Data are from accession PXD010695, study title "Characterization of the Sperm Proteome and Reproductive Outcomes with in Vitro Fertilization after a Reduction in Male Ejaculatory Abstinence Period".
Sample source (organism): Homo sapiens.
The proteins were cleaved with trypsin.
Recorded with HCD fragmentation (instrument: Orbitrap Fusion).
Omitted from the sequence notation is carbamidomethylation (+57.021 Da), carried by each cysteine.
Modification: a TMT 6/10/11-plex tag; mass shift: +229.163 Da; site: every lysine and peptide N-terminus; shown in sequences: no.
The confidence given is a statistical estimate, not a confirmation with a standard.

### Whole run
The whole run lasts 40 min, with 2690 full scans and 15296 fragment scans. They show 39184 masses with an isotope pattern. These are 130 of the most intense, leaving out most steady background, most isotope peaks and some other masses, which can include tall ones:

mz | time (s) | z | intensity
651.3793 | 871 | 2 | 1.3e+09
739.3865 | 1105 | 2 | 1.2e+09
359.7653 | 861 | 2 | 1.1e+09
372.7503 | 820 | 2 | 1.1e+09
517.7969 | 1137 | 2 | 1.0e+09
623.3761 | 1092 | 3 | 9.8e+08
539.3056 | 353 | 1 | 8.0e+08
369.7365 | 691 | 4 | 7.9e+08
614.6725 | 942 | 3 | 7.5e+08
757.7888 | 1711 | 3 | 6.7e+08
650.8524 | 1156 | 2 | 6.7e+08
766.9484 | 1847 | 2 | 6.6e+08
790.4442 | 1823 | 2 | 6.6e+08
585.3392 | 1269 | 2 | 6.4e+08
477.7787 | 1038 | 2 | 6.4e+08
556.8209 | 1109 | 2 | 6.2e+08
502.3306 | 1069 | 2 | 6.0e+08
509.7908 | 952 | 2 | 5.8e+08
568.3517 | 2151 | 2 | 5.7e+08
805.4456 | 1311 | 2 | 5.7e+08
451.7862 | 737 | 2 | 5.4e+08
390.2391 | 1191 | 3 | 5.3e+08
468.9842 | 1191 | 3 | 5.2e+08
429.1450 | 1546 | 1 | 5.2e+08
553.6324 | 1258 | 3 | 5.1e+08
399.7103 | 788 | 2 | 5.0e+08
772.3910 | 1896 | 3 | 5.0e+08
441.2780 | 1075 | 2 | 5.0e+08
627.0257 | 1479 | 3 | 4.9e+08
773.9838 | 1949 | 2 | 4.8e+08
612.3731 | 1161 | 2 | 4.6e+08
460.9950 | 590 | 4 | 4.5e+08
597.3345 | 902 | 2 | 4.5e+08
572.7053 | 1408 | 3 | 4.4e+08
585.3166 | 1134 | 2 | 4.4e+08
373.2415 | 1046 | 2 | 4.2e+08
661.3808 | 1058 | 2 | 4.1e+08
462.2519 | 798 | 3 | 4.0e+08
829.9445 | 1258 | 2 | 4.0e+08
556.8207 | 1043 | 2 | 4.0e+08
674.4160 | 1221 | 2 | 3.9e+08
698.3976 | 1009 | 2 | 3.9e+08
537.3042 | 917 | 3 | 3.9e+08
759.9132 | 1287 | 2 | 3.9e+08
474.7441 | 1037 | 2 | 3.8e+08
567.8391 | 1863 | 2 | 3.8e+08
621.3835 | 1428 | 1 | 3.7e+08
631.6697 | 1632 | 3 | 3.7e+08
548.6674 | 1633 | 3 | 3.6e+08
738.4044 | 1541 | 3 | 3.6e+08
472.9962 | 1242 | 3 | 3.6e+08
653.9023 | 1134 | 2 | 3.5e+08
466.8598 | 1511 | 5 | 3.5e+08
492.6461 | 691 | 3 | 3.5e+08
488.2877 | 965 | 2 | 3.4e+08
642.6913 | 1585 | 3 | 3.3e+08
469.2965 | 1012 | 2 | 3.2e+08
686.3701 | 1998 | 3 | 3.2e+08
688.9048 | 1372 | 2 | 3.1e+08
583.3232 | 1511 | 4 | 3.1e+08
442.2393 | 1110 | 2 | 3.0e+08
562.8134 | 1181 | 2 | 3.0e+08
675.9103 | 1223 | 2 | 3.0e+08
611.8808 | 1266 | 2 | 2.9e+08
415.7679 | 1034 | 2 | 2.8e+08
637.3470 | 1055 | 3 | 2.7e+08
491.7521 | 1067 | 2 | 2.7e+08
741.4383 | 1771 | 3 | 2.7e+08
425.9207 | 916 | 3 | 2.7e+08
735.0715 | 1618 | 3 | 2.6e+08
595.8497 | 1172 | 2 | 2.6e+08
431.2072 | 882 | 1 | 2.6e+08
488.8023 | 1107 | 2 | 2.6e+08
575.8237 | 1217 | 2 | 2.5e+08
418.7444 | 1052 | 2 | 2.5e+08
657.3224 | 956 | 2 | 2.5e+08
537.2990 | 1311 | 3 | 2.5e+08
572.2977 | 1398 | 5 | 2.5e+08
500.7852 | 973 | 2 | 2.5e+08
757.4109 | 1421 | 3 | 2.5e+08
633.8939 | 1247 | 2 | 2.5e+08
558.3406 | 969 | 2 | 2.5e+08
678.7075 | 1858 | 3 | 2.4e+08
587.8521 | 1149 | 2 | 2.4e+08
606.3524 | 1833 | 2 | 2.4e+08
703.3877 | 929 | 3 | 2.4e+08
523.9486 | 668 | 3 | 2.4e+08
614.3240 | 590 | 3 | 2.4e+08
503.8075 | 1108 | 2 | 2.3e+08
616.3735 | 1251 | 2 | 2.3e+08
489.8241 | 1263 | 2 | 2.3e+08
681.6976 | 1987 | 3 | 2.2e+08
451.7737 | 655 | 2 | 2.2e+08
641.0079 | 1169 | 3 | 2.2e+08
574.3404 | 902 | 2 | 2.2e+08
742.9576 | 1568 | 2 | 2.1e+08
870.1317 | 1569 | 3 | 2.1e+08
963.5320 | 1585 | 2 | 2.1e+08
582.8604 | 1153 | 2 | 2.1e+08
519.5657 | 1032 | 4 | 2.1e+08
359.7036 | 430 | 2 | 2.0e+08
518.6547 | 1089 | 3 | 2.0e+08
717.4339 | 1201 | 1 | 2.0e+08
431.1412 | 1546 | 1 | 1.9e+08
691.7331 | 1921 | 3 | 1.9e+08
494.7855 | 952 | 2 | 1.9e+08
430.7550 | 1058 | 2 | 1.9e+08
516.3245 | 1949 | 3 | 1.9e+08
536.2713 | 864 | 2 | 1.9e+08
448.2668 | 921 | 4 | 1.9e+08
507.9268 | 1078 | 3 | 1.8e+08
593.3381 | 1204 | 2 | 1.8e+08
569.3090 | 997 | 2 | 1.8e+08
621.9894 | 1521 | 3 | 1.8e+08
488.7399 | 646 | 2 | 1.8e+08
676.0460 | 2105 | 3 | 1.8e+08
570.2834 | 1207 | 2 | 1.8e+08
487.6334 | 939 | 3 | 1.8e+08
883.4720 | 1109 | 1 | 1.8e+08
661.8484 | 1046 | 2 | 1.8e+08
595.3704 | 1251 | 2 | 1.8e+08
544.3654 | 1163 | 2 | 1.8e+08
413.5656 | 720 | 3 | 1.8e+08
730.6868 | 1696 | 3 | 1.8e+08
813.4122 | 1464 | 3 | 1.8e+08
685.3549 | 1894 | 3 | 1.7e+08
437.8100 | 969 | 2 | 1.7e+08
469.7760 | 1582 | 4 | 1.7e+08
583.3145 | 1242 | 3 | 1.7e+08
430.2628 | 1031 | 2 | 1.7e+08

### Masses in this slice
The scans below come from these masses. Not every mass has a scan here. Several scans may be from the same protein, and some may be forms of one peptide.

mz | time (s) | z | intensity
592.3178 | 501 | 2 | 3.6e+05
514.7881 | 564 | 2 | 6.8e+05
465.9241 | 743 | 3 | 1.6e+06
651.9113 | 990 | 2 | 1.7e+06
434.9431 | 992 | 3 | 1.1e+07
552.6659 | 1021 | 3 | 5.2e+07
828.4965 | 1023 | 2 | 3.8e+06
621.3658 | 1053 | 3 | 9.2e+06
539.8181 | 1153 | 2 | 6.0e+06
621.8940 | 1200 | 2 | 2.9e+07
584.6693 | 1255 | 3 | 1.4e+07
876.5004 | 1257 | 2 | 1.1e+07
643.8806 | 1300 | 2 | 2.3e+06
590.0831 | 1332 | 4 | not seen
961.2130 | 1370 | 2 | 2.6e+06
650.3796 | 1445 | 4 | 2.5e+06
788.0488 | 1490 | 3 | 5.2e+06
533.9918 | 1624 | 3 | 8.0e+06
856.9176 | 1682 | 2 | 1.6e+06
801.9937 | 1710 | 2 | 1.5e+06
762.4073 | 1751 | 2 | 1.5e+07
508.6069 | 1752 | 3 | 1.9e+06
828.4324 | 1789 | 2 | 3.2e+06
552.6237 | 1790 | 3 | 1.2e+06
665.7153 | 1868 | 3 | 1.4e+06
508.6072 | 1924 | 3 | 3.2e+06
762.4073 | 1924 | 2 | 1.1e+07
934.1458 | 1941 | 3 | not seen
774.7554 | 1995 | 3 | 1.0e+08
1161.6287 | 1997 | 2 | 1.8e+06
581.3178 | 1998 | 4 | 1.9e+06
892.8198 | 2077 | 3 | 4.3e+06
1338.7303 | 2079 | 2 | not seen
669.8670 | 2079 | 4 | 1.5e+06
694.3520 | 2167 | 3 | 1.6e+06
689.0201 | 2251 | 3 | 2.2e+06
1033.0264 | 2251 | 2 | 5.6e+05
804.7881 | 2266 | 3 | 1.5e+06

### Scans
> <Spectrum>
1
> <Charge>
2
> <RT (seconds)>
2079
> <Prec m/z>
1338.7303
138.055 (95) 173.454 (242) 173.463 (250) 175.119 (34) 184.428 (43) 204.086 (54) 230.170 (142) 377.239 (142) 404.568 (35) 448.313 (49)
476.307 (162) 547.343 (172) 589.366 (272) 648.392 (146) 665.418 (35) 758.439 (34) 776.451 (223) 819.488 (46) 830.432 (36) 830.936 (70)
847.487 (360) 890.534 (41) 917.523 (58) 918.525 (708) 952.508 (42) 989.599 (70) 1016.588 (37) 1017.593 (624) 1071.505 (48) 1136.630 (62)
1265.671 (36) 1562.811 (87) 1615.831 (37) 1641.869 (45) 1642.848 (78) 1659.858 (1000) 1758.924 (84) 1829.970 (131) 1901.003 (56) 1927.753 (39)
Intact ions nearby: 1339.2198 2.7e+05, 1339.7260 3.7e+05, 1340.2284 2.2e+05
Top hit: FVATQAAVPPAEELAFTDSLITR (prob. 0.99)
Source protein: Geranylgeranyl transferase type-2 subunit alpha (RABGGTA, Q92696)
Marked peaks:
175.119,y1+
230.170,intact tag
377.239,b1+
448.313,a2+
476.307,b2+
547.343,b3+
589.366,y5+
648.392,b4+
758.439,b5-H2O+
776.451,b5+
819.488,a6+
830.432,y15++
830.936,y15++ iso1
847.487,b6+
890.534,a7+
918.525,b7+
952.508,y8+
989.599,a8+
1017.593,b8+
1136.630,y10+
1265.671,y11+
1562.811,y14+
1659.858,y15+
1758.924,y16+
1829.970,y17+
1901.003,y18+

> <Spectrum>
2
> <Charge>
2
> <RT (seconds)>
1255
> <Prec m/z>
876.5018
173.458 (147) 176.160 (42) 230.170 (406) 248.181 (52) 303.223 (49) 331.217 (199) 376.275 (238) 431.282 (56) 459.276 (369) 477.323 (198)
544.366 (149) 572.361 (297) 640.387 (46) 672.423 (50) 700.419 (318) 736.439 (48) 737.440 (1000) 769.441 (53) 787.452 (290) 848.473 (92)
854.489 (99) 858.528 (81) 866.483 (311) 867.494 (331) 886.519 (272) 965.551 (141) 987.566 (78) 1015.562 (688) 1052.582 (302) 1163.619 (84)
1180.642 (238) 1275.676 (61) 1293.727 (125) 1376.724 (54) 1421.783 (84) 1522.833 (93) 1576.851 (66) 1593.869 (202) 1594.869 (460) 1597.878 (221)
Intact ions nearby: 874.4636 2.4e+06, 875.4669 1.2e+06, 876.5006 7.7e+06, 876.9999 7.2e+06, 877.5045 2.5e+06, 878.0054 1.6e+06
Top hit: TQIQSVEPYTK (prob. 0.99)
Source protein: Signal transducer and activator of transcription 3 (STAT3, P40763)
Marked peaks:
230.170,intact tag
303.223,a1+
331.217,b1+
376.275,y1+
431.282,a2+
459.276,b2+
477.323,y2+
544.366,a3+
572.361,b3+
640.387,y3+
672.423,a4+
700.419,b4+
737.440,y4+
769.441,b5-H2O+
787.452,b5+
848.473,y5-H2O+
858.528,a6+
866.483,y5+
867.494,p-H2O++
886.519,b6+
965.551,y6+
987.566,a7+
1015.562,b7+
1052.582,y7+
1163.619,y8-NH3+
1180.642,y8+
1275.676,b9+
1293.727,y9+
1376.724,b10+
1421.783,y10+

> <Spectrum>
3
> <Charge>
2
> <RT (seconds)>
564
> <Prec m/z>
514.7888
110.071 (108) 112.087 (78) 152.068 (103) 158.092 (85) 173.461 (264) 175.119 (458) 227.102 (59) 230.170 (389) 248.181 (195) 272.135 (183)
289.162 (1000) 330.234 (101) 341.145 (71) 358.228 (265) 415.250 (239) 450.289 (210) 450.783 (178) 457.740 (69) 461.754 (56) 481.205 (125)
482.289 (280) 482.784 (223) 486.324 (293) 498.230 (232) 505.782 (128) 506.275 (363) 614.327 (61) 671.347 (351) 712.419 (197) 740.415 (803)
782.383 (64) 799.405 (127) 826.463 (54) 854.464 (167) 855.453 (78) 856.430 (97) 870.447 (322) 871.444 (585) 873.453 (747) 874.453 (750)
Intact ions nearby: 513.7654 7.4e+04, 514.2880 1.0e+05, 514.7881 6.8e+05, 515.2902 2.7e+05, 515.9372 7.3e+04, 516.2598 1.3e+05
Top hit: QGVPENR (prob. 0.85) or something unlisted (prob. 0.15)
Source protein: Plasma membrane calcium-transporting ATPase 4 (ATP2B4, P23634)
Marked peaks:
112.087,imm R-NH3
158.092,y1-NH3+
175.119,y1+
227.102,int PE
230.170,intact tag
272.135,y2-NH3+
289.162,y2+
330.234,a1+
341.145,int PEN
358.228,b1+
415.250,b2+
486.324,a3+
498.230,y4-NH3+
505.782,p-H2O++
506.275,p-NH3++
614.327,y5+
671.347,y6+
712.419,a5+
740.415,b5+
826.463,a6+
854.464,b6+

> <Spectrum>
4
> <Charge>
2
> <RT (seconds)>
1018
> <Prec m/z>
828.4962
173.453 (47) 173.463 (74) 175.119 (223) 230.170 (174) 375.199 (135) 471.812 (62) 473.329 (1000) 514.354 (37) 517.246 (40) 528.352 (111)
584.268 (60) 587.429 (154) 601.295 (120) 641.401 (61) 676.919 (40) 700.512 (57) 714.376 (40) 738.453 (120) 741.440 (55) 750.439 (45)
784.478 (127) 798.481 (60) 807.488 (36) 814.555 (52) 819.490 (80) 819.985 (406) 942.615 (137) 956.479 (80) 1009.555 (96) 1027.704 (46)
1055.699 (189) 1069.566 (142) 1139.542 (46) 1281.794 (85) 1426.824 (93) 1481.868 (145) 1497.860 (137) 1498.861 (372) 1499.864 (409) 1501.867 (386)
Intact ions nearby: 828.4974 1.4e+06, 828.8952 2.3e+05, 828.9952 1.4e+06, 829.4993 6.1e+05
Top hit: KINQLPEAER (prob. 0.99)
Source protein: Transmembrane protein 126A (TMEM126A, Q9H061)
Marked peaks:
175.119,y1+
230.170,intact tag
375.199,y3+
528.352,b5++
584.268,y5-NH3+
587.429,b1+
601.295,y5+
641.401,b7++
676.919,b8++
700.512,b2+
714.376,y6+
741.440,b9++
814.555,b3+
819.490,p-H2O++
819.985,p-NH3++
942.615,b4+
956.479,y8+
1027.704,a5+
1055.699,b5+
1069.566,y9+
1281.794,b7+
1481.868,b9+

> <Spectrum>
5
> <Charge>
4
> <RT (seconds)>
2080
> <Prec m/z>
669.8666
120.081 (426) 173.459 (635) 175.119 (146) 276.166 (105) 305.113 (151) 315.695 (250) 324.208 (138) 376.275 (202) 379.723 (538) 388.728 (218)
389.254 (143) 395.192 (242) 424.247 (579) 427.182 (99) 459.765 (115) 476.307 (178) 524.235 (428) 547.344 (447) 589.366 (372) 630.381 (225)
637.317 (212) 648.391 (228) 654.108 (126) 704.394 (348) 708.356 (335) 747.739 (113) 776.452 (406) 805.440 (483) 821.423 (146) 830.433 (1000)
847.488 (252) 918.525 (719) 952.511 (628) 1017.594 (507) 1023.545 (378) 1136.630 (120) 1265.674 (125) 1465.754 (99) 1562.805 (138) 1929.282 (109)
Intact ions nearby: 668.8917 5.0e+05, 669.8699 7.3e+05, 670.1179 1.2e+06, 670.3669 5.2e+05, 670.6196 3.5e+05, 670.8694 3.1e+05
The same neutral mass as scan 1, at another charge and at about the same time. The peaks in common include scan 1's b8+, y1+, y5+, y8+, y10+, y11+, y14+ and y15++.
Top hit: FVATQAAVPPAEELAFTDSLITR (prob. 0.99)
Source protein: Geranylgeranyl transferase type-2 subunit alpha (RABGGTA, Q92696)
Marked peaks:
120.081,imm F
175.119,y1+
276.166,y2+
389.254,y3+
395.192,int PPAE
427.182,int PAEE
476.307,b2+
524.235,int PPAEE
547.344,b3+
589.366,y5+
630.381,b4-H2O+
637.317,int PPAEEL
648.391,b4+
704.394,y6+
776.452,b5+
805.440,y7+
821.423,y15-H2O++
830.433,y15++
847.488,b6+
918.525,b7+
952.511,y8+
1017.594,b8+
1023.545,y9+
1136.630,y10+
1265.674,y11+
1465.754,y13+
1562.805,y14+

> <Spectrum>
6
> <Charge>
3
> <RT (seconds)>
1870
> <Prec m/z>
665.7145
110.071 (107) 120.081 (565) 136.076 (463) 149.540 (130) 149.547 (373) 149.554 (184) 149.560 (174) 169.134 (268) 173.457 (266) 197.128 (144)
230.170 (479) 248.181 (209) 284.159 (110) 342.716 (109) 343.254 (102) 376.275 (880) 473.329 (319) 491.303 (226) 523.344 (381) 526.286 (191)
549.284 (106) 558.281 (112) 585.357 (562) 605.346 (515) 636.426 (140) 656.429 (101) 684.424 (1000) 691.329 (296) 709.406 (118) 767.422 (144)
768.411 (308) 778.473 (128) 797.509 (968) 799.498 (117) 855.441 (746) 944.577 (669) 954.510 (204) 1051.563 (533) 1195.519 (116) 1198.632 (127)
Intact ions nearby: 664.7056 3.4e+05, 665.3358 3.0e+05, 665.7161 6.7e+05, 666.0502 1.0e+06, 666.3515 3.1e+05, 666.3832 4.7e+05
Top hit: LNQVIFPVSYNDK (prob. 0.99)
Source protein: N-alpha-acetyltransferase 50 (NAA50, Q9GZZ1)
Marked peaks:
120.081,imm F
136.076,imm Y
169.134,int PV-CO
197.128,int PV
230.170,intact tag
284.159,int PVS
343.254,b1+
376.275,y1+
491.303,y2+
526.286,y7++
585.357,b3+
605.346,y3+
656.429,a4+
684.424,b4+
768.411,y4+
797.509,b5+
855.441,y5+
944.577,b6+
954.510,y6+
1051.563,y7+
1198.632,y8+

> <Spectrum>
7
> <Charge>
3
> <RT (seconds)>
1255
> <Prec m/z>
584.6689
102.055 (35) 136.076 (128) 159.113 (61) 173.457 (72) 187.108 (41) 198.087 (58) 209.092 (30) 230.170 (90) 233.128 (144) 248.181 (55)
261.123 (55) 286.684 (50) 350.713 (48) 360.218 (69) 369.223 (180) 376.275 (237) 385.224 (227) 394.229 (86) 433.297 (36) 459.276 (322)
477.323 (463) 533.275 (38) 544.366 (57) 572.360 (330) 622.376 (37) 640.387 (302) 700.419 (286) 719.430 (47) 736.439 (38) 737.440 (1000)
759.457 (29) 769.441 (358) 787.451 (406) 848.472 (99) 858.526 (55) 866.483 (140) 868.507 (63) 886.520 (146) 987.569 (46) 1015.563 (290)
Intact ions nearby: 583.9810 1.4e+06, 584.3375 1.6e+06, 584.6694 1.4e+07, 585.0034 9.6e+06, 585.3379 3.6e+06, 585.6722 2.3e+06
The same neutral mass as scan 2, at another charge and at about the same time. Recurring here: scan 2's b5+, b6+, b7+, y1+, y2+, y3+, y4+ and y5+.
Top hit: TQIQSVEPYTK (prob. 0.99)
Source protein: Signal transducer and activator of transcription 3 (STAT3, P40763)
Marked peaks:
102.055,imm E
136.076,imm Y
159.113,int SV-CO
187.108,int SV
230.170,intact tag
233.128,int PY-CO
261.123,int PY
360.218,y4-H2O++
369.223,y4++
376.275,y1+
459.276,b2+
477.323,y2+
544.366,a3+
572.360,b3+
622.376,y3-H2O+
640.387,y3+
700.419,b4+
719.430,y4-H2O+
737.440,y4+
759.457,a5+
769.441,b5-H2O+
787.451,b5+
848.472,y5-H2O+
858.526,a6+
866.483,y5+
868.507,b6-H2O+
886.520,b6+
987.569,a7+
1015.563,b7+

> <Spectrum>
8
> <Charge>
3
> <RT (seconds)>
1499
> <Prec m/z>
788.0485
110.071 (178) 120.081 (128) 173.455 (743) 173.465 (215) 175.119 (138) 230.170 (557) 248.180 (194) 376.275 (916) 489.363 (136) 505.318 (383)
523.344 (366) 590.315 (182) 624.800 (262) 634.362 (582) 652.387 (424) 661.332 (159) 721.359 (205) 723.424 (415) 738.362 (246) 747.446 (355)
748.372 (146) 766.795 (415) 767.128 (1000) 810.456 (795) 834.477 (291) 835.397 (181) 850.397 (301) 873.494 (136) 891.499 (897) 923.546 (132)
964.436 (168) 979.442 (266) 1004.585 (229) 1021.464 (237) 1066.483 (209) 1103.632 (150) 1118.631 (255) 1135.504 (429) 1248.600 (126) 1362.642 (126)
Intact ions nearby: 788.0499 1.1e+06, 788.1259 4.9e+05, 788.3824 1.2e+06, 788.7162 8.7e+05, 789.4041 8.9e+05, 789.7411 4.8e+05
Top hit: VM(ox)NMEESNN(deam)GSLSAEFK (prob. 0.75) or VM(ox)NMEESN(deam)NGSLSAEFK (prob. 0.10)
Source protein: Signal transducer and activator of transcription 3 (STAT3, P40763)
Marked peaks (top candidate):
120.081,imm F
230.170,intact tag
376.275,y1+
523.344,y2+
590.315,b3+
652.387,y3+
721.359,b4+
723.424,y4+
810.456,y5+
850.397,b5+
923.546,y6+
979.442,b6+
1066.483,b7+

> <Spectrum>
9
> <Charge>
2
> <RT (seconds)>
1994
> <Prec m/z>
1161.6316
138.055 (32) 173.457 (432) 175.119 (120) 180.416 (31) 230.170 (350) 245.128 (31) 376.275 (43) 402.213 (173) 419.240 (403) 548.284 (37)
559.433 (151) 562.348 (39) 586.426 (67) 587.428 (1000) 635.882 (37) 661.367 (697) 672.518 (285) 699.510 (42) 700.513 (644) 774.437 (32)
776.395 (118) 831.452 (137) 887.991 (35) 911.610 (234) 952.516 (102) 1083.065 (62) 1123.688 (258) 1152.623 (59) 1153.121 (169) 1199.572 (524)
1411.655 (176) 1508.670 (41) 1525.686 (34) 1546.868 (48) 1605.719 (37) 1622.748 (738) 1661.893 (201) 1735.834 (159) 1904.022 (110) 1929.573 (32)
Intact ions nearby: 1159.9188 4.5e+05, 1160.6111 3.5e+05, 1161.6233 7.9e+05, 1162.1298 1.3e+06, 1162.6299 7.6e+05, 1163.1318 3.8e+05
Top hit: KIPNPDFFEDLEPFR (prob. 0.99)
Source protein: Calnexin (CANX, P27824)
Marked peaks:
175.119,y1+
230.170,intact tag
245.128,int PF
402.213,y3-NH3+
419.240,y3+
548.284,y4+
559.433,a1+
587.428,b1+
635.882,b7++
661.367,y5+
672.518,a2+
700.513,b2+
776.395,y6+
831.452,b10++
887.991,b11++
911.610,b4+
952.516,b12++
1123.688,b6+
1152.623,p-H2O++
1153.121,p-NH3++
1199.572,y9+
1411.655,y11+
1508.670,y12-NH3+
1525.686,y12+
1546.868,b9+
1605.719,y13-NH3+
1622.748,y13+
1661.893,b10+
1735.834,y14+
1904.022,b12+

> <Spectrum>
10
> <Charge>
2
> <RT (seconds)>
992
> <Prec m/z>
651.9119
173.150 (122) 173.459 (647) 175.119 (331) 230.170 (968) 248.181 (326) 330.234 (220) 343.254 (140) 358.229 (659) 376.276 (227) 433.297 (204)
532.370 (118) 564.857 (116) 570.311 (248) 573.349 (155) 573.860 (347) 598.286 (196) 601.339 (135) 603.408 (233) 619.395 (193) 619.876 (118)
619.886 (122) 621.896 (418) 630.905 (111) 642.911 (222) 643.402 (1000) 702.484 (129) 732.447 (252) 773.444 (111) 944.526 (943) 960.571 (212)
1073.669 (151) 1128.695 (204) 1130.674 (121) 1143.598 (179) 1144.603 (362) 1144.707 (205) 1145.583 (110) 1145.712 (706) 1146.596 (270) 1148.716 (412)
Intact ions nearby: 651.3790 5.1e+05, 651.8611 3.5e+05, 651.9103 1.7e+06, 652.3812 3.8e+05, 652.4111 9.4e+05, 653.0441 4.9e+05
Top hit: LEEVAKR (prob. 0.99)
Source protein: Cytochrome b5 type B (CYB5B, O43169)
Marked peaks:
175.119,y1+
230.170,intact tag
343.254,b1+
532.370,y2+
564.857,b6++
573.349,a3+
601.339,b3+
603.408,y3+
642.911,p-H2O++
643.402,p-NH3++
702.484,y4+
960.571,y6+
1128.695,b6+

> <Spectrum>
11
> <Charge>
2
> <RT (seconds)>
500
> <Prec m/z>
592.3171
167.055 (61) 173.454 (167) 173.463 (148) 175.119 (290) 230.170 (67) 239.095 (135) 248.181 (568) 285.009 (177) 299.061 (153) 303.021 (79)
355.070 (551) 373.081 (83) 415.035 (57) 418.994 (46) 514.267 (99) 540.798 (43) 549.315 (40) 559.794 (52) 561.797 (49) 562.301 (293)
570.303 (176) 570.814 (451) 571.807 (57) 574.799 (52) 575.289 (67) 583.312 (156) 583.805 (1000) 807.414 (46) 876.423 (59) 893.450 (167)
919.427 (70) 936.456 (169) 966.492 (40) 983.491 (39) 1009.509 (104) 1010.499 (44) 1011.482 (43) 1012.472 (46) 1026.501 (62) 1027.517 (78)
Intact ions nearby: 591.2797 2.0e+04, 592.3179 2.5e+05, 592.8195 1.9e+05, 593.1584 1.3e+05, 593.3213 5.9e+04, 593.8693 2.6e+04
Top hit: YREETTR (prob. 0.75) or something unlisted (prob. 0.25)
Source protein: Vacuolar protein sorting-associated protein 11 homolog (VPS11, Q9H270), if the peptide is right
Marked peaks:
175.119,y1+
230.170,intact tag
583.312,p-H2O++
583.805,p-NH3++
807.414,b4+
1009.509,b6+

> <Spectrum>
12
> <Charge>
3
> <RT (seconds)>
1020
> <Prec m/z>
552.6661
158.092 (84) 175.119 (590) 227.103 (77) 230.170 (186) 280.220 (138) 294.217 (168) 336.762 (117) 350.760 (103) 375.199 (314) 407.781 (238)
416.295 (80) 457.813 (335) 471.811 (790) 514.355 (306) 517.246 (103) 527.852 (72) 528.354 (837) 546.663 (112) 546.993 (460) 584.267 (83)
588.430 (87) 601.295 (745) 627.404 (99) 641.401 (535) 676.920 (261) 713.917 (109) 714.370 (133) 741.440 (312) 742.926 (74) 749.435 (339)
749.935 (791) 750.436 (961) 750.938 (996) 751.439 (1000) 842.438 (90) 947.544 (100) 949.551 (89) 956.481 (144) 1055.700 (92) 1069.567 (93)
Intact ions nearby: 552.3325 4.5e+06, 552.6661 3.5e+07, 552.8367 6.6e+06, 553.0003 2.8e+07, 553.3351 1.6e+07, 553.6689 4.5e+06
Same neutral mass as scan 4, at another charge and at about the same time. The peaks in common include scan 4's b7++, b8++, b9++, y1+, y3+, y5+, y8+ and y9+.
Top hit: KINQLPEAER (prob. 0.99)
Source protein: Transmembrane protein 126A (TMEM126A, Q9H061)
Marked peaks:
158.092,y1-NH3+
175.119,y1+
227.103,int PE
230.170,intact tag
294.217,b1++
350.760,b2++
375.199,y3+
407.781,b3++
471.811,b4++
528.354,b5++
546.663,p-H2O+++
546.993,p-NH3+++
584.267,y5-NH3+
601.295,y5+
641.401,b7++
676.920,b8++
741.440,b9++
842.438,y7+
956.481,y8+
1055.700,b5+
1069.567,y9+

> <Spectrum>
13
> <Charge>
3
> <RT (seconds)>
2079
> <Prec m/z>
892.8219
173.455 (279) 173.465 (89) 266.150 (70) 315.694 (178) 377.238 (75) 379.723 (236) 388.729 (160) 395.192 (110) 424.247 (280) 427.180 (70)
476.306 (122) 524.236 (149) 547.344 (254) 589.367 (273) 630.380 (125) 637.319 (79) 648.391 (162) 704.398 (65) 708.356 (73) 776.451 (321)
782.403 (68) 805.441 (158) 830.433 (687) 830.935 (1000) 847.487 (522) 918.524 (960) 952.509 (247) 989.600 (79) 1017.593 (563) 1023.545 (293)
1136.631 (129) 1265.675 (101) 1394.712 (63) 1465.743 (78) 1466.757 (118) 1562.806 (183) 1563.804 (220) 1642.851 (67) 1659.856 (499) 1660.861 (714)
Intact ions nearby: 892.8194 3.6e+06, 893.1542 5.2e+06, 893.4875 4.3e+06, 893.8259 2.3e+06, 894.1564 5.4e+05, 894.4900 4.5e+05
The same neutral mass as scan 1, in a different charge state and at about the same time. Recurring here: that scan's b8+, y5+, y8+, y10+, y11+, y14+, y15+ and y15++.
Top hit: FVATQAAVPPAEELAFTDSLITR (prob. 0.99)
Source protein: Geranylgeranyl transferase type-2 subunit alpha (RABGGTA, Q92696)
Marked peaks:
266.150,int PPA
377.238,b1+
395.192,int PPAE
427.180,int PAEE
476.306,b2+
524.236,int PPAEE
547.344,b3+
589.367,y5+
630.380,b4-H2O+
637.319,int PPAEEL
648.391,b4+
704.398,y6+
776.451,b5+
805.441,y7+
830.433,y15++
830.935,y15++ iso1
847.487,b6+
918.524,b7+
952.509,y8+
989.600,a8+
1017.593,b8+
1023.545,y9+
1136.631,y10+
1265.675,y11+
1394.712,y12+
1465.743,y13+
1466.757,y13+ iso1
1562.806,y14+
1563.804,y14+ iso1
1659.856,y15+
1660.861,y15+ iso1

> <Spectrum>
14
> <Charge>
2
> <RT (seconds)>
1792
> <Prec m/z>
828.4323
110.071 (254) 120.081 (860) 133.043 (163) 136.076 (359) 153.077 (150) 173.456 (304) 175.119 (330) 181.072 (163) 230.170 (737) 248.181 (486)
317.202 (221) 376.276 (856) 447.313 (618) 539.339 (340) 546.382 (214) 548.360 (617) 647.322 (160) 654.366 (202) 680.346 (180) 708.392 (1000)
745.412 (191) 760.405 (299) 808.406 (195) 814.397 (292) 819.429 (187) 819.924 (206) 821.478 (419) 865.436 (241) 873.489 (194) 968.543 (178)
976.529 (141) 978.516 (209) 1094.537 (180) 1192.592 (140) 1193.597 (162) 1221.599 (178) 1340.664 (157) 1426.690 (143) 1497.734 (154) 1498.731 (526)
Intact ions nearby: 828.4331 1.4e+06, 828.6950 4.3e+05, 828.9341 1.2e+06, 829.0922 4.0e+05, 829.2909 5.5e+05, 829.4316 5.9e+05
Top hit: SFSEQGINEFLR (prob. 0.99)
Source protein: Protein disulfide-isomerase A6 (PDIA6, Q15084)
Marked peaks:
120.081,imm F
175.119,y1+
230.170,intact tag
317.202,b1+
680.346,b4+
808.406,b5+
819.429,p-H2O++
819.924,p-NH3++
865.436,b6+
976.529,y8+
978.516,b7+
1192.592,y10+
1193.597,a9+
1221.599,b9+

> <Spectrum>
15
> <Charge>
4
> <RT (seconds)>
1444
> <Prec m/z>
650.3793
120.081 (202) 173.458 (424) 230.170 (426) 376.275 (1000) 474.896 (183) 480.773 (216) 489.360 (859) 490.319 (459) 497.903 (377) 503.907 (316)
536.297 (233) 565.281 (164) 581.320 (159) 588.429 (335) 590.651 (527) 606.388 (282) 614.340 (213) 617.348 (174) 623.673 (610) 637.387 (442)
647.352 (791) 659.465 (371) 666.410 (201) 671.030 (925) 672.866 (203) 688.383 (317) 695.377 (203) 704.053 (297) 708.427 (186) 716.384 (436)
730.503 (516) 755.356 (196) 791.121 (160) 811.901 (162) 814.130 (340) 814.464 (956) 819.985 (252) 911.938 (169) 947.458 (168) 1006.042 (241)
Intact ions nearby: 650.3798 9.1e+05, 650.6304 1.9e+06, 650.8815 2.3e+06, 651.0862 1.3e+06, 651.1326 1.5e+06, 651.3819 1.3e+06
Top hit: KEEDCKEYVAAVLK (prob. 0.99)
Source protein: Vacuolar protein sorting-associated protein 11 homolog (VPS11, Q9H270)
Marked peaks:
230.170,intact tag
376.275,y1+
480.773,b4++
489.360,y2+
536.297,b7+++
588.429,y3+
590.651,b8+++
623.673,b9+++
647.352,b10+++
659.465,y4+
671.030,b11+++
704.053,b12+++
730.503,y5+
819.985,y10++
1006.042,b11++

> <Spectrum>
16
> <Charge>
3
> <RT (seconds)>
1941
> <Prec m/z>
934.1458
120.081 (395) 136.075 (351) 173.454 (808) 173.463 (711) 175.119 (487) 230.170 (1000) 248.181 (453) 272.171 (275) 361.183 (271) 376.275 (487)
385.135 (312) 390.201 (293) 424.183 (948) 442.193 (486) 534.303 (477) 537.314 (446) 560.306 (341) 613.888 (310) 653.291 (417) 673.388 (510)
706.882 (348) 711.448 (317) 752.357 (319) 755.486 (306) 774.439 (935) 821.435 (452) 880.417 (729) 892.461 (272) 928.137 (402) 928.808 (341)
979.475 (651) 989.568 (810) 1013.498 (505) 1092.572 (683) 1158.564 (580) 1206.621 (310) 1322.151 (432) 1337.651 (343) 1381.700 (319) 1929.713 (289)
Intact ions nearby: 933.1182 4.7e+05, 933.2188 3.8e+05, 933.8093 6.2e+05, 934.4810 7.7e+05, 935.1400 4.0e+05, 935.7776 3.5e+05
Top hit: CGILTPGDDFLCLEGKEFNR picked at isotope +1 (prob. 0.90)
Source protein: Plasma membrane calcium-transporting ATPase 4 (ATP2B4, P23634)
Marked peaks:
120.081,imm F
175.119,y1+
230.170,intact tag
385.135,int PGDD
390.201,b1+
560.306,b3+
673.388,b4+
774.439,b5+
821.435,y11++
928.137,p-NH3+++
1013.498,y15++
1158.564,b9+
1381.700,y9+

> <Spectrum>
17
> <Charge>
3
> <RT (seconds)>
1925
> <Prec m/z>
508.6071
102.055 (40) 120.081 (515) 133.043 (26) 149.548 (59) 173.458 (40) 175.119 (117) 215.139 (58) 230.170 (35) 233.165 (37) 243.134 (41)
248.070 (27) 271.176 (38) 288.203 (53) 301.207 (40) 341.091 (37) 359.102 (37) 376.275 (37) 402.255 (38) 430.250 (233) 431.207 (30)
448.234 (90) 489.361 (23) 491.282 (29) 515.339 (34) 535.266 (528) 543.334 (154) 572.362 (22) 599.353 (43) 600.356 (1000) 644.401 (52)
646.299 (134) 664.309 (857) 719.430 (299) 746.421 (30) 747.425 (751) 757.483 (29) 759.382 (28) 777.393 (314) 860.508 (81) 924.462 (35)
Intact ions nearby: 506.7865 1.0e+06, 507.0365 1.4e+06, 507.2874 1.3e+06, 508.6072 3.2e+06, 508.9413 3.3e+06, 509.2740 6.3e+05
Top hit: AELGFLESCLR (prob. 0.99)
Source protein: Geranylgeranyl transferase type-2 subunit alpha (RABGGTA, Q92696)
Marked peaks:
102.055,imm E
120.081,imm F
133.043,imm C(cam)
175.119,y1+
215.139,int EL-CO
230.170,intact tag
243.134,int EL
248.070,int SC
271.176,y2-NH3+
288.203,y2+
301.207,b1+
402.255,a2+
430.250,b2+
431.207,y3-NH3+
448.234,y3+
515.339,a3+
535.266,y4+
543.334,b3+
572.362,a4+
600.356,b4+
646.299,y5-H2O+
664.309,y5+
719.430,a5+
747.425,b5+
759.382,y6-H2O+
777.393,y6+
860.508,b6+
924.462,y7+

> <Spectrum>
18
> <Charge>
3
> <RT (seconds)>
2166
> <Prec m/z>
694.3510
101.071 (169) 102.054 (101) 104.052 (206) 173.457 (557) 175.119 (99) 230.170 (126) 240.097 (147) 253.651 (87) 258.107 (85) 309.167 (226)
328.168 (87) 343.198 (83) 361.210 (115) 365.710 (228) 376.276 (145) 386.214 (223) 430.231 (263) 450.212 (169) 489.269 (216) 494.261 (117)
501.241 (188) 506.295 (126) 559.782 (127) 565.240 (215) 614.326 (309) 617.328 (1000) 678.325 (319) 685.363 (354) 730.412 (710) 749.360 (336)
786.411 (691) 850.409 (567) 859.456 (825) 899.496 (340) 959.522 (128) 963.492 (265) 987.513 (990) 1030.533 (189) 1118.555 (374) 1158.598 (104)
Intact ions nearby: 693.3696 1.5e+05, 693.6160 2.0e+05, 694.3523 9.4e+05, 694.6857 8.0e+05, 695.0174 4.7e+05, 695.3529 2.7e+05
Top hit: MQQLEQMLTALDQM(ox)R (prob. 0.99)
Source protein: Signal transducer and activator of transcription 3 (STAT3, P40763)
Marked peaks:
101.071,imm Q
102.054,imm E
104.052,imm M
175.119,y1+
230.170,intact tag
240.097,int EQ-H2O
258.107,int EQ
361.210,b1+
386.214,y3-CH4SO+
450.212,y3+
489.269,b2+
501.241,y4-CH4SO+
565.240,y4+
614.326,y5-CH4SO+
617.328,b3+
678.325,y5+
685.363,y6-CH4SO+
730.412,b4+
749.360,y6+
786.411,y7-CH4SO+
850.409,y7+
859.456,b5+
899.496,y8-CH4SO+
959.522,a6+
963.492,y8+
987.513,b6+
1030.533,y9-CH4SO+
1118.555,b7+
1158.598,y10-CH4SO+

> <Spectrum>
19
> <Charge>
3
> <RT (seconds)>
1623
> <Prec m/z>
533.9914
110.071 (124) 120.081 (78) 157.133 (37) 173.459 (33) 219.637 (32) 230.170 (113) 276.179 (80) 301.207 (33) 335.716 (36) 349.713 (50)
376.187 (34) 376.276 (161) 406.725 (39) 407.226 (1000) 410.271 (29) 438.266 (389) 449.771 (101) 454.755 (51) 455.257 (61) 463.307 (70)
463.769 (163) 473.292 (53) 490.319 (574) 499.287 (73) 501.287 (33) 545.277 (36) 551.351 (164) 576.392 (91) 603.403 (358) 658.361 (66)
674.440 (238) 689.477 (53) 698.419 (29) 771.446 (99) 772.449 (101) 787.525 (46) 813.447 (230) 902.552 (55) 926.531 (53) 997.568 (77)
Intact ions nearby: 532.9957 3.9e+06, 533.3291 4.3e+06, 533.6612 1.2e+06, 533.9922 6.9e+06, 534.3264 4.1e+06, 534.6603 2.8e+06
Top hit: AHIFDLAINK (prob. 0.99)
Source protein: Dynein axonemal intermediate chain 1 (DNAI1, Q9UI46)
Marked peaks:
110.071,imm H
120.081,imm F
219.637,b2++
230.170,intact tag
276.179,b3++
301.207,b1+
349.713,b4++
376.187,int IFD
376.276,y1+
407.226,b5++
410.271,a2+
438.266,b2+
463.769,b6++
473.292,y2-NH3+
490.319,y2+
499.287,b7++
551.351,b3+
603.403,y3+
674.440,y4+
698.419,b4+
787.525,y5+
813.447,b5+
902.552,y6+
926.531,b6+
997.568,b7+
Looks chimeric with: EGEIIHLISK, 3+, precursor 532.99. Ions: y2+ 463.307, b3+ 545.277, y3+ 576.392, b4+ 658.361, y4+ 689.477, b5+ 771.446

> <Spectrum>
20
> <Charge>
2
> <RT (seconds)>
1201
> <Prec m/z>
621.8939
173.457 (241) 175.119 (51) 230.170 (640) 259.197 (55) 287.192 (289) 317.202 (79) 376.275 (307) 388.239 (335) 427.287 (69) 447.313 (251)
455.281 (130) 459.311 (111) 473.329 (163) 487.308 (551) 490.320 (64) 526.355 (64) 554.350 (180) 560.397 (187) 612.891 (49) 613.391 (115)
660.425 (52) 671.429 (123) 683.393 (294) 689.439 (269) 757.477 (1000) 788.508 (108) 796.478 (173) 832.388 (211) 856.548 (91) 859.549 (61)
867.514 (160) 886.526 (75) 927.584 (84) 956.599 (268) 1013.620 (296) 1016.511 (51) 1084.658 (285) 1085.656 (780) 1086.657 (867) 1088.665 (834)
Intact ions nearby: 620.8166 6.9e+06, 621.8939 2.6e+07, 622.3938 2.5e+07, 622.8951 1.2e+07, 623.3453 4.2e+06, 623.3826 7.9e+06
Top hit: GPAVEIAK (prob. 0.99)
Source protein: Dynein axonemal intermediate chain 1 (DNAI1, Q9UI46)
Marked peaks:
230.170,intact tag
259.197,a1+
287.192,b1+
376.275,y1+
427.287,a3+
447.313,y2+
455.281,b3+
526.355,a4+
554.350,b4+
560.397,y3+
612.891,p-H2O++
671.429,y4-H2O+
683.393,b5+
689.439,y4+
788.508,y5+
796.478,b6+
859.549,y6+
867.514,b7+
956.599,y7+

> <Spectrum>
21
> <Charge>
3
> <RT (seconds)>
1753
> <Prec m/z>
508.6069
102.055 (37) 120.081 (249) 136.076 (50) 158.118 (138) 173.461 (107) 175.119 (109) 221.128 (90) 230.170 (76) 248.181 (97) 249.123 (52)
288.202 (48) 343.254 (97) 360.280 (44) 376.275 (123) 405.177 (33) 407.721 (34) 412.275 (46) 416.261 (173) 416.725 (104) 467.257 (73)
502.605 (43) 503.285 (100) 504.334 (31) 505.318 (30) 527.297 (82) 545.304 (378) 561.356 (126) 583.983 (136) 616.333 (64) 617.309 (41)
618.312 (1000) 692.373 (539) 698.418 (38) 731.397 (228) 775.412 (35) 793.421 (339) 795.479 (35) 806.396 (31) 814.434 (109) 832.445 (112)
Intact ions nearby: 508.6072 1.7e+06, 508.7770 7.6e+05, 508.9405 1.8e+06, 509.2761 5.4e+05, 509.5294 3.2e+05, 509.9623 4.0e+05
Top hit: LCDLTFEQIR (prob. 0.99)
Source protein: Glycerophosphodiester phosphodiesterase 1 (GDE1, Q9NZC3)
Marked peaks:
102.055,imm E
120.081,imm F
175.119,y1+
221.128,int TF-CO
230.170,intact tag
249.123,int TF
288.202,y2+
343.254,b1+
405.177,int FEQ
416.261,y3+
502.605,p-H2O+++
503.285,b2+
527.297,y4-H2O+
545.304,y4+
618.312,b3+
692.373,y5+
731.397,b4+
775.412,y6-H2O+
793.421,y6+
814.434,b5-H2O+
832.445,b5+

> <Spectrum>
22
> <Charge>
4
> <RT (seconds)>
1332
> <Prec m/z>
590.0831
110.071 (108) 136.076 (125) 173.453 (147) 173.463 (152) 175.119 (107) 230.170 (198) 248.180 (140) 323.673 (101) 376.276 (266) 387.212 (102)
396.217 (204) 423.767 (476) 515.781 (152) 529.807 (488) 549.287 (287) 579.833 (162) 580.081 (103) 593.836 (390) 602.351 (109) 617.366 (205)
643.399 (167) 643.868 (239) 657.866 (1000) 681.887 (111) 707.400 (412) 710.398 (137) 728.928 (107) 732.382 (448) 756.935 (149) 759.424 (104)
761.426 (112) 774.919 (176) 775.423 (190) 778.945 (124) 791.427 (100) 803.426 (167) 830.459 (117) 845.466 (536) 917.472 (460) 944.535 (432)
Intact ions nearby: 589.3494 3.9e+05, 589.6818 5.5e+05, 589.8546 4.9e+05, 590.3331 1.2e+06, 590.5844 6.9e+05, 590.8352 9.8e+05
Top hit: KMQPDQQVVINCAIVR (prob. 0.99)
Source protein: Vasodilator-stimulated phosphoprotein (VASP, P50552)
Marked peaks:
175.119,y1+
230.170,intact tag
423.767,b3++
529.807,b5++
593.836,b6++
657.866,b7++
707.400,b8++
732.382,y6+
756.935,b9++
845.466,y7+
944.535,y8+

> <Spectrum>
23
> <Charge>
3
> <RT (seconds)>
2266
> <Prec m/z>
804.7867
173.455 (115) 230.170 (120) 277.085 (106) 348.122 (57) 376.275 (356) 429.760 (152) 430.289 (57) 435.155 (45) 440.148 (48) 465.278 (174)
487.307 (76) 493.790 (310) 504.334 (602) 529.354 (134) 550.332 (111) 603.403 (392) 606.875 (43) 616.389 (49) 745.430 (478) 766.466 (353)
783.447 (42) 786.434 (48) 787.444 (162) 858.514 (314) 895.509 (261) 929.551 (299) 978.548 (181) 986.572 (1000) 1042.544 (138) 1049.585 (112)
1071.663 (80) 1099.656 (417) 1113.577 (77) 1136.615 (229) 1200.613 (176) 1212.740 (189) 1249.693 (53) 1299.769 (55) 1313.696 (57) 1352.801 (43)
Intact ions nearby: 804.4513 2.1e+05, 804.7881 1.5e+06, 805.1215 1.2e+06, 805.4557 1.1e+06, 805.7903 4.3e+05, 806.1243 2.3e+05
Top hit: SIVSELAGLLSAM(ox)EYVQK (prob. 0.99)
Source protein: Signal transducer and activator of transcription 3 (STAT3, P40763)
Marked peaks:
230.170,intact tag
277.085,int M(ox)E
348.122,int AM(ox)E
376.275,y1+
430.289,b2+
435.155,int SAM(ox)E
440.148,int M(ox)EY
487.307,y2-NH3+
504.334,y2+
529.354,b3+
603.403,y3+
616.389,b4+
745.430,b5+
766.466,y4+
858.514,b6+
895.509,y5+
929.551,b7+
978.548,y6-CH4SO+
986.572,b8+
1042.544,y6+
1049.585,y7-CH4SO+
1071.663,a9+
1099.656,b9+
1113.577,y7+
1136.615,y8-CH4SO+
1200.613,y8+
1212.740,b10+
1249.693,y9-CH4SO+
1299.769,b11+
1313.696,y9+
1352.801,b12-H2O+

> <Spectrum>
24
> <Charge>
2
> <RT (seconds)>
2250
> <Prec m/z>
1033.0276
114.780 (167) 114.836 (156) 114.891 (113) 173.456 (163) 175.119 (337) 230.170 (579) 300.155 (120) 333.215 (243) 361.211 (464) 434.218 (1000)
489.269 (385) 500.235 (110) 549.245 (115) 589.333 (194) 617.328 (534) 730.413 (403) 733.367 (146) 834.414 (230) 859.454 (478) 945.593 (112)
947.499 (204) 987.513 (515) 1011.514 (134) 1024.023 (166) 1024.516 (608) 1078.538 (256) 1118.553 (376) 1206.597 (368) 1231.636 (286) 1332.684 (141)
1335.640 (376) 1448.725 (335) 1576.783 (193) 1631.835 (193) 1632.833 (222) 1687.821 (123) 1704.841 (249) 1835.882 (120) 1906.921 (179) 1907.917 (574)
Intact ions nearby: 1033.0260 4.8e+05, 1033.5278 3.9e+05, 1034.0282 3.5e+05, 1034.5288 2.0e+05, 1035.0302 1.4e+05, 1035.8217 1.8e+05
Relative to scan 18, this peptide measures about 15.99 Da lighter. Recurring here: that scan's b1+, b2+, b3+, b4+, b5+, b6+, b7+ and y1+. Shifted by that mass: scan 18's y3+ to 434.218, y4+ to 549.245, y6+ to 733.367, y7+ to 834.414, y8+ to 947.499.
Top hit: MQQLEQMLTALDQMR (prob. 0.99)
Source protein: Signal transducer and activator of transcription 3 (STAT3, P40763)
Marked peaks:
175.119,y1+
230.170,intact tag
300.155,int ALD
333.215,a1+
361.211,b1+
434.218,y3+
489.269,b2+
549.245,y4+
589.333,a3+
617.328,b3+
730.413,b4+
733.367,y6+
834.414,y7+
859.454,b5+
947.499,y8+
987.513,b6+
1024.023,p-H2O++
1024.516,p-NH3++
1078.538,y9+
1118.553,b7+
1206.597,y10+
1231.636,b8+
1332.684,b9+
1335.640,y11+
1448.725,y12+
1576.783,y13+
1631.835,b12+
1632.833,b12+ iso1
1687.821,y14-NH3+
1704.841,y14+

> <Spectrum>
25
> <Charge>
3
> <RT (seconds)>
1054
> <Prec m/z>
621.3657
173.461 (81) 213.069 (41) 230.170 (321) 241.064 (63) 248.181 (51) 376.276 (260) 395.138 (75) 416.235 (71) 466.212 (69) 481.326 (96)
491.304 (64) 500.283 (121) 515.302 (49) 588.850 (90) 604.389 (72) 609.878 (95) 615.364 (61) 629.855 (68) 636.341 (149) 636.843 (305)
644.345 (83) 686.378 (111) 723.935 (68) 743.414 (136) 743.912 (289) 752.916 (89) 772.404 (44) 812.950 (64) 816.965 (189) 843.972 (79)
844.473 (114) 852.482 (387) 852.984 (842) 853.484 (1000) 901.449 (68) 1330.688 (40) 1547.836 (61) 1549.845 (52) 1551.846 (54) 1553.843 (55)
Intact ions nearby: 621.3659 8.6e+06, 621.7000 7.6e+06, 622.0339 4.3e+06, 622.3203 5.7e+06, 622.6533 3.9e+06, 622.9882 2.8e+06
Top hit: GEVEQEKLDK (prob. 0.99)
Source protein: Plasma membrane calcium-transporting ATPase 4 (ATP2B4, P23634)
Marked peaks:
230.170,intact tag
376.276,y1+
416.235,b2+
481.326,y4++
491.304,y2+
515.302,b3+
604.389,y3+
609.878,y6++
615.364,p-H2O+++
629.855,b7++
644.345,b4+
723.935,y8++
743.912,b9++
772.404,b5+
901.449,b6+

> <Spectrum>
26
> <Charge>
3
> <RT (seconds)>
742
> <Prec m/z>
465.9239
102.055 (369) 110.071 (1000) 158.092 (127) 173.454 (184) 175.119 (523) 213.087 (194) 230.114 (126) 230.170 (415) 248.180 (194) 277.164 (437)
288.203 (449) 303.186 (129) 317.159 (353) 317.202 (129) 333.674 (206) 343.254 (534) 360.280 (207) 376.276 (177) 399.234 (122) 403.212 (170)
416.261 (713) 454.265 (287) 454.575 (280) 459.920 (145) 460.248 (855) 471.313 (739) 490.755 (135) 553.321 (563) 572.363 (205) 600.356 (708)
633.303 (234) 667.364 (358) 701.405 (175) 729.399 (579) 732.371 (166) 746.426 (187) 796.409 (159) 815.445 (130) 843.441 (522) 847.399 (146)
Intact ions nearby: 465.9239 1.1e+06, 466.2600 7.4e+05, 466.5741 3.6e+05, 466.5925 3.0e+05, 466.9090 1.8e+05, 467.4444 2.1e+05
Top hit: LQEENHQLR (prob. 0.99)
Source protein: RUN and FYVE domain-containing protein 2 (RUFY2, Q8WXA3)
Marked peaks:
102.055,imm E
110.071,imm H
158.092,y1-NH3+
175.119,y1+
230.170,intact tag
277.164,y4++
288.203,y2+
343.254,b1+
399.234,y3-NH3+
416.261,y3+
459.920,p-H2O+++
460.248,p-NH3+++
471.313,b2+
490.755,b6++
553.321,y4+
572.363,a3+
600.356,b3+
667.364,y5+
701.405,a4+
729.399,b4+
796.409,y6+
815.445,a5+
843.441,b5+
Looks chimeric with: SHPDVTEPMR, 3+, precursor 466.57. Ions: y3+ 403.212, b2+ 454.265, y5+ 633.303, y6+ 732.371, y7+ 847.399

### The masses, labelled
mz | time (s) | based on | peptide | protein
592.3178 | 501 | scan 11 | YREETTR (uncertain) | VPS11, if the peptide is right
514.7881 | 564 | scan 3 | QGVPENR | ATP2B4
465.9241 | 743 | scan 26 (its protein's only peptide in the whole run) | LQEENHQLR | RUFY2 (rests on one peptide)
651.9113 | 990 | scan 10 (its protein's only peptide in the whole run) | LEEVAKR | CYB5B (rests on one peptide)
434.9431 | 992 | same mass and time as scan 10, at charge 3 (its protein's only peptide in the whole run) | LEEVAKR | CYB5B (rests on one peptide)
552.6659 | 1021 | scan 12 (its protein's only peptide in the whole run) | KINQLPEAER | TMEM126A (rests on one peptide)
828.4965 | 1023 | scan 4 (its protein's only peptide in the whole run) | KINQLPEAER | TMEM126A (rests on one peptide)
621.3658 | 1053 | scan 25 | GEVEQEKLDK | ATP2B4
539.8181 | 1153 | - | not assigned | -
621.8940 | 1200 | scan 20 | GPAVEIAK | DNAI1
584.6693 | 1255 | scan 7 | TQIQSVEPYTK | STAT3
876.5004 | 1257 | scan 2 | TQIQSVEPYTK | STAT3
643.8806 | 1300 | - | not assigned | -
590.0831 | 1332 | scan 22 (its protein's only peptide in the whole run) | KMQPDQQVVINCAIVR | VASP (rests on one peptide)
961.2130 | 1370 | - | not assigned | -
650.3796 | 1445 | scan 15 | KEEDCKEYVAAVLK | VPS11
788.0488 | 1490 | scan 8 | VM(ox)NMEESNN(deam)GSLSAEFK (uncertain) | STAT3
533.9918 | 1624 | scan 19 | AHIFDLAINK | DNAI1
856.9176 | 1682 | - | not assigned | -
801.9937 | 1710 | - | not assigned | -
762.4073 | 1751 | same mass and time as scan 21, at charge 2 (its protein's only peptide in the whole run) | LCDLTFEQIR | GDE1 (rests on one peptide)
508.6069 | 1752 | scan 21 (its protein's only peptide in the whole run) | LCDLTFEQIR | GDE1 (rests on one peptide)
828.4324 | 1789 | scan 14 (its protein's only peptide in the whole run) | SFSEQGINEFLR | PDIA6 (rests on one peptide)
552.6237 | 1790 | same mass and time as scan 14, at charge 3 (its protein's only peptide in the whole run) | SFSEQGINEFLR | PDIA6 (rests on one peptide)
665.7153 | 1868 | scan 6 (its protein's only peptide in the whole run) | LNQVIFPVSYNDK | NAA50 (rests on one peptide)
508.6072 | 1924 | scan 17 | AELGFLESCLR | RABGGTA
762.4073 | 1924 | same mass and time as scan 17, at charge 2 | AELGFLESCLR | RABGGTA
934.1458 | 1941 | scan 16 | CGILTPGDDFLCLEGKEFNR picked at isotope +1 | ATP2B4
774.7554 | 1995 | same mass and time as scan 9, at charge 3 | KIPNPDFFEDLEPFR | CANX
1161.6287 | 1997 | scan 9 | KIPNPDFFEDLEPFR | CANX
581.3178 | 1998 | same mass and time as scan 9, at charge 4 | KIPNPDFFEDLEPFR | CANX
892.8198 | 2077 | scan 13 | FVATQAAVPPAEELAFTDSLITR | RABGGTA
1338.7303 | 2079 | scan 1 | FVATQAAVPPAEELAFTDSLITR | RABGGTA
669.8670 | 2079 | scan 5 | FVATQAAVPPAEELAFTDSLITR | RABGGTA
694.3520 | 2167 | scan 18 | MQQLEQMLTALDQM(ox)R | STAT3
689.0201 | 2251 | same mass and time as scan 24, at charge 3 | MQQLEQMLTALDQMR | STAT3
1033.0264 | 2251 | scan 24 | MQQLEQMLTALDQMR | STAT3
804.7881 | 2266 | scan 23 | SIVSELAGLLSAM(ox)EYVQK | STAT3

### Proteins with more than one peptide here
- Scans 1, 5, 13 and 17: 2 peptides of Geranylgeranyl transferase type-2 subunit alpha (RABGGTA, Q92696). These scans cover residues 91-101 and 151-173 of its 567 residues.
- Scans 2, 7, 8, 18, 23 and 24: 4 peptides of Signal transducer and activator of transcription 3 (STAT3, P40763). These scans cover residues 200-214, 216-233, 393-409 and 632-642 of its 770 residues.
- Scans 3, 16 and 25: 3 peptides of Plasma membrane calcium-transporting ATPase 4 (ATP2B4, P23634). These scans cover residues 304-310, 710-729 and 736-745 of its 1241 residues.
- Scans 19 and 20: 2 peptides of Dynein axonemal intermediate chain 1 (DNAI1, Q9UI46). These scans cover residues 607-616 and 677-684 of its 699 residues.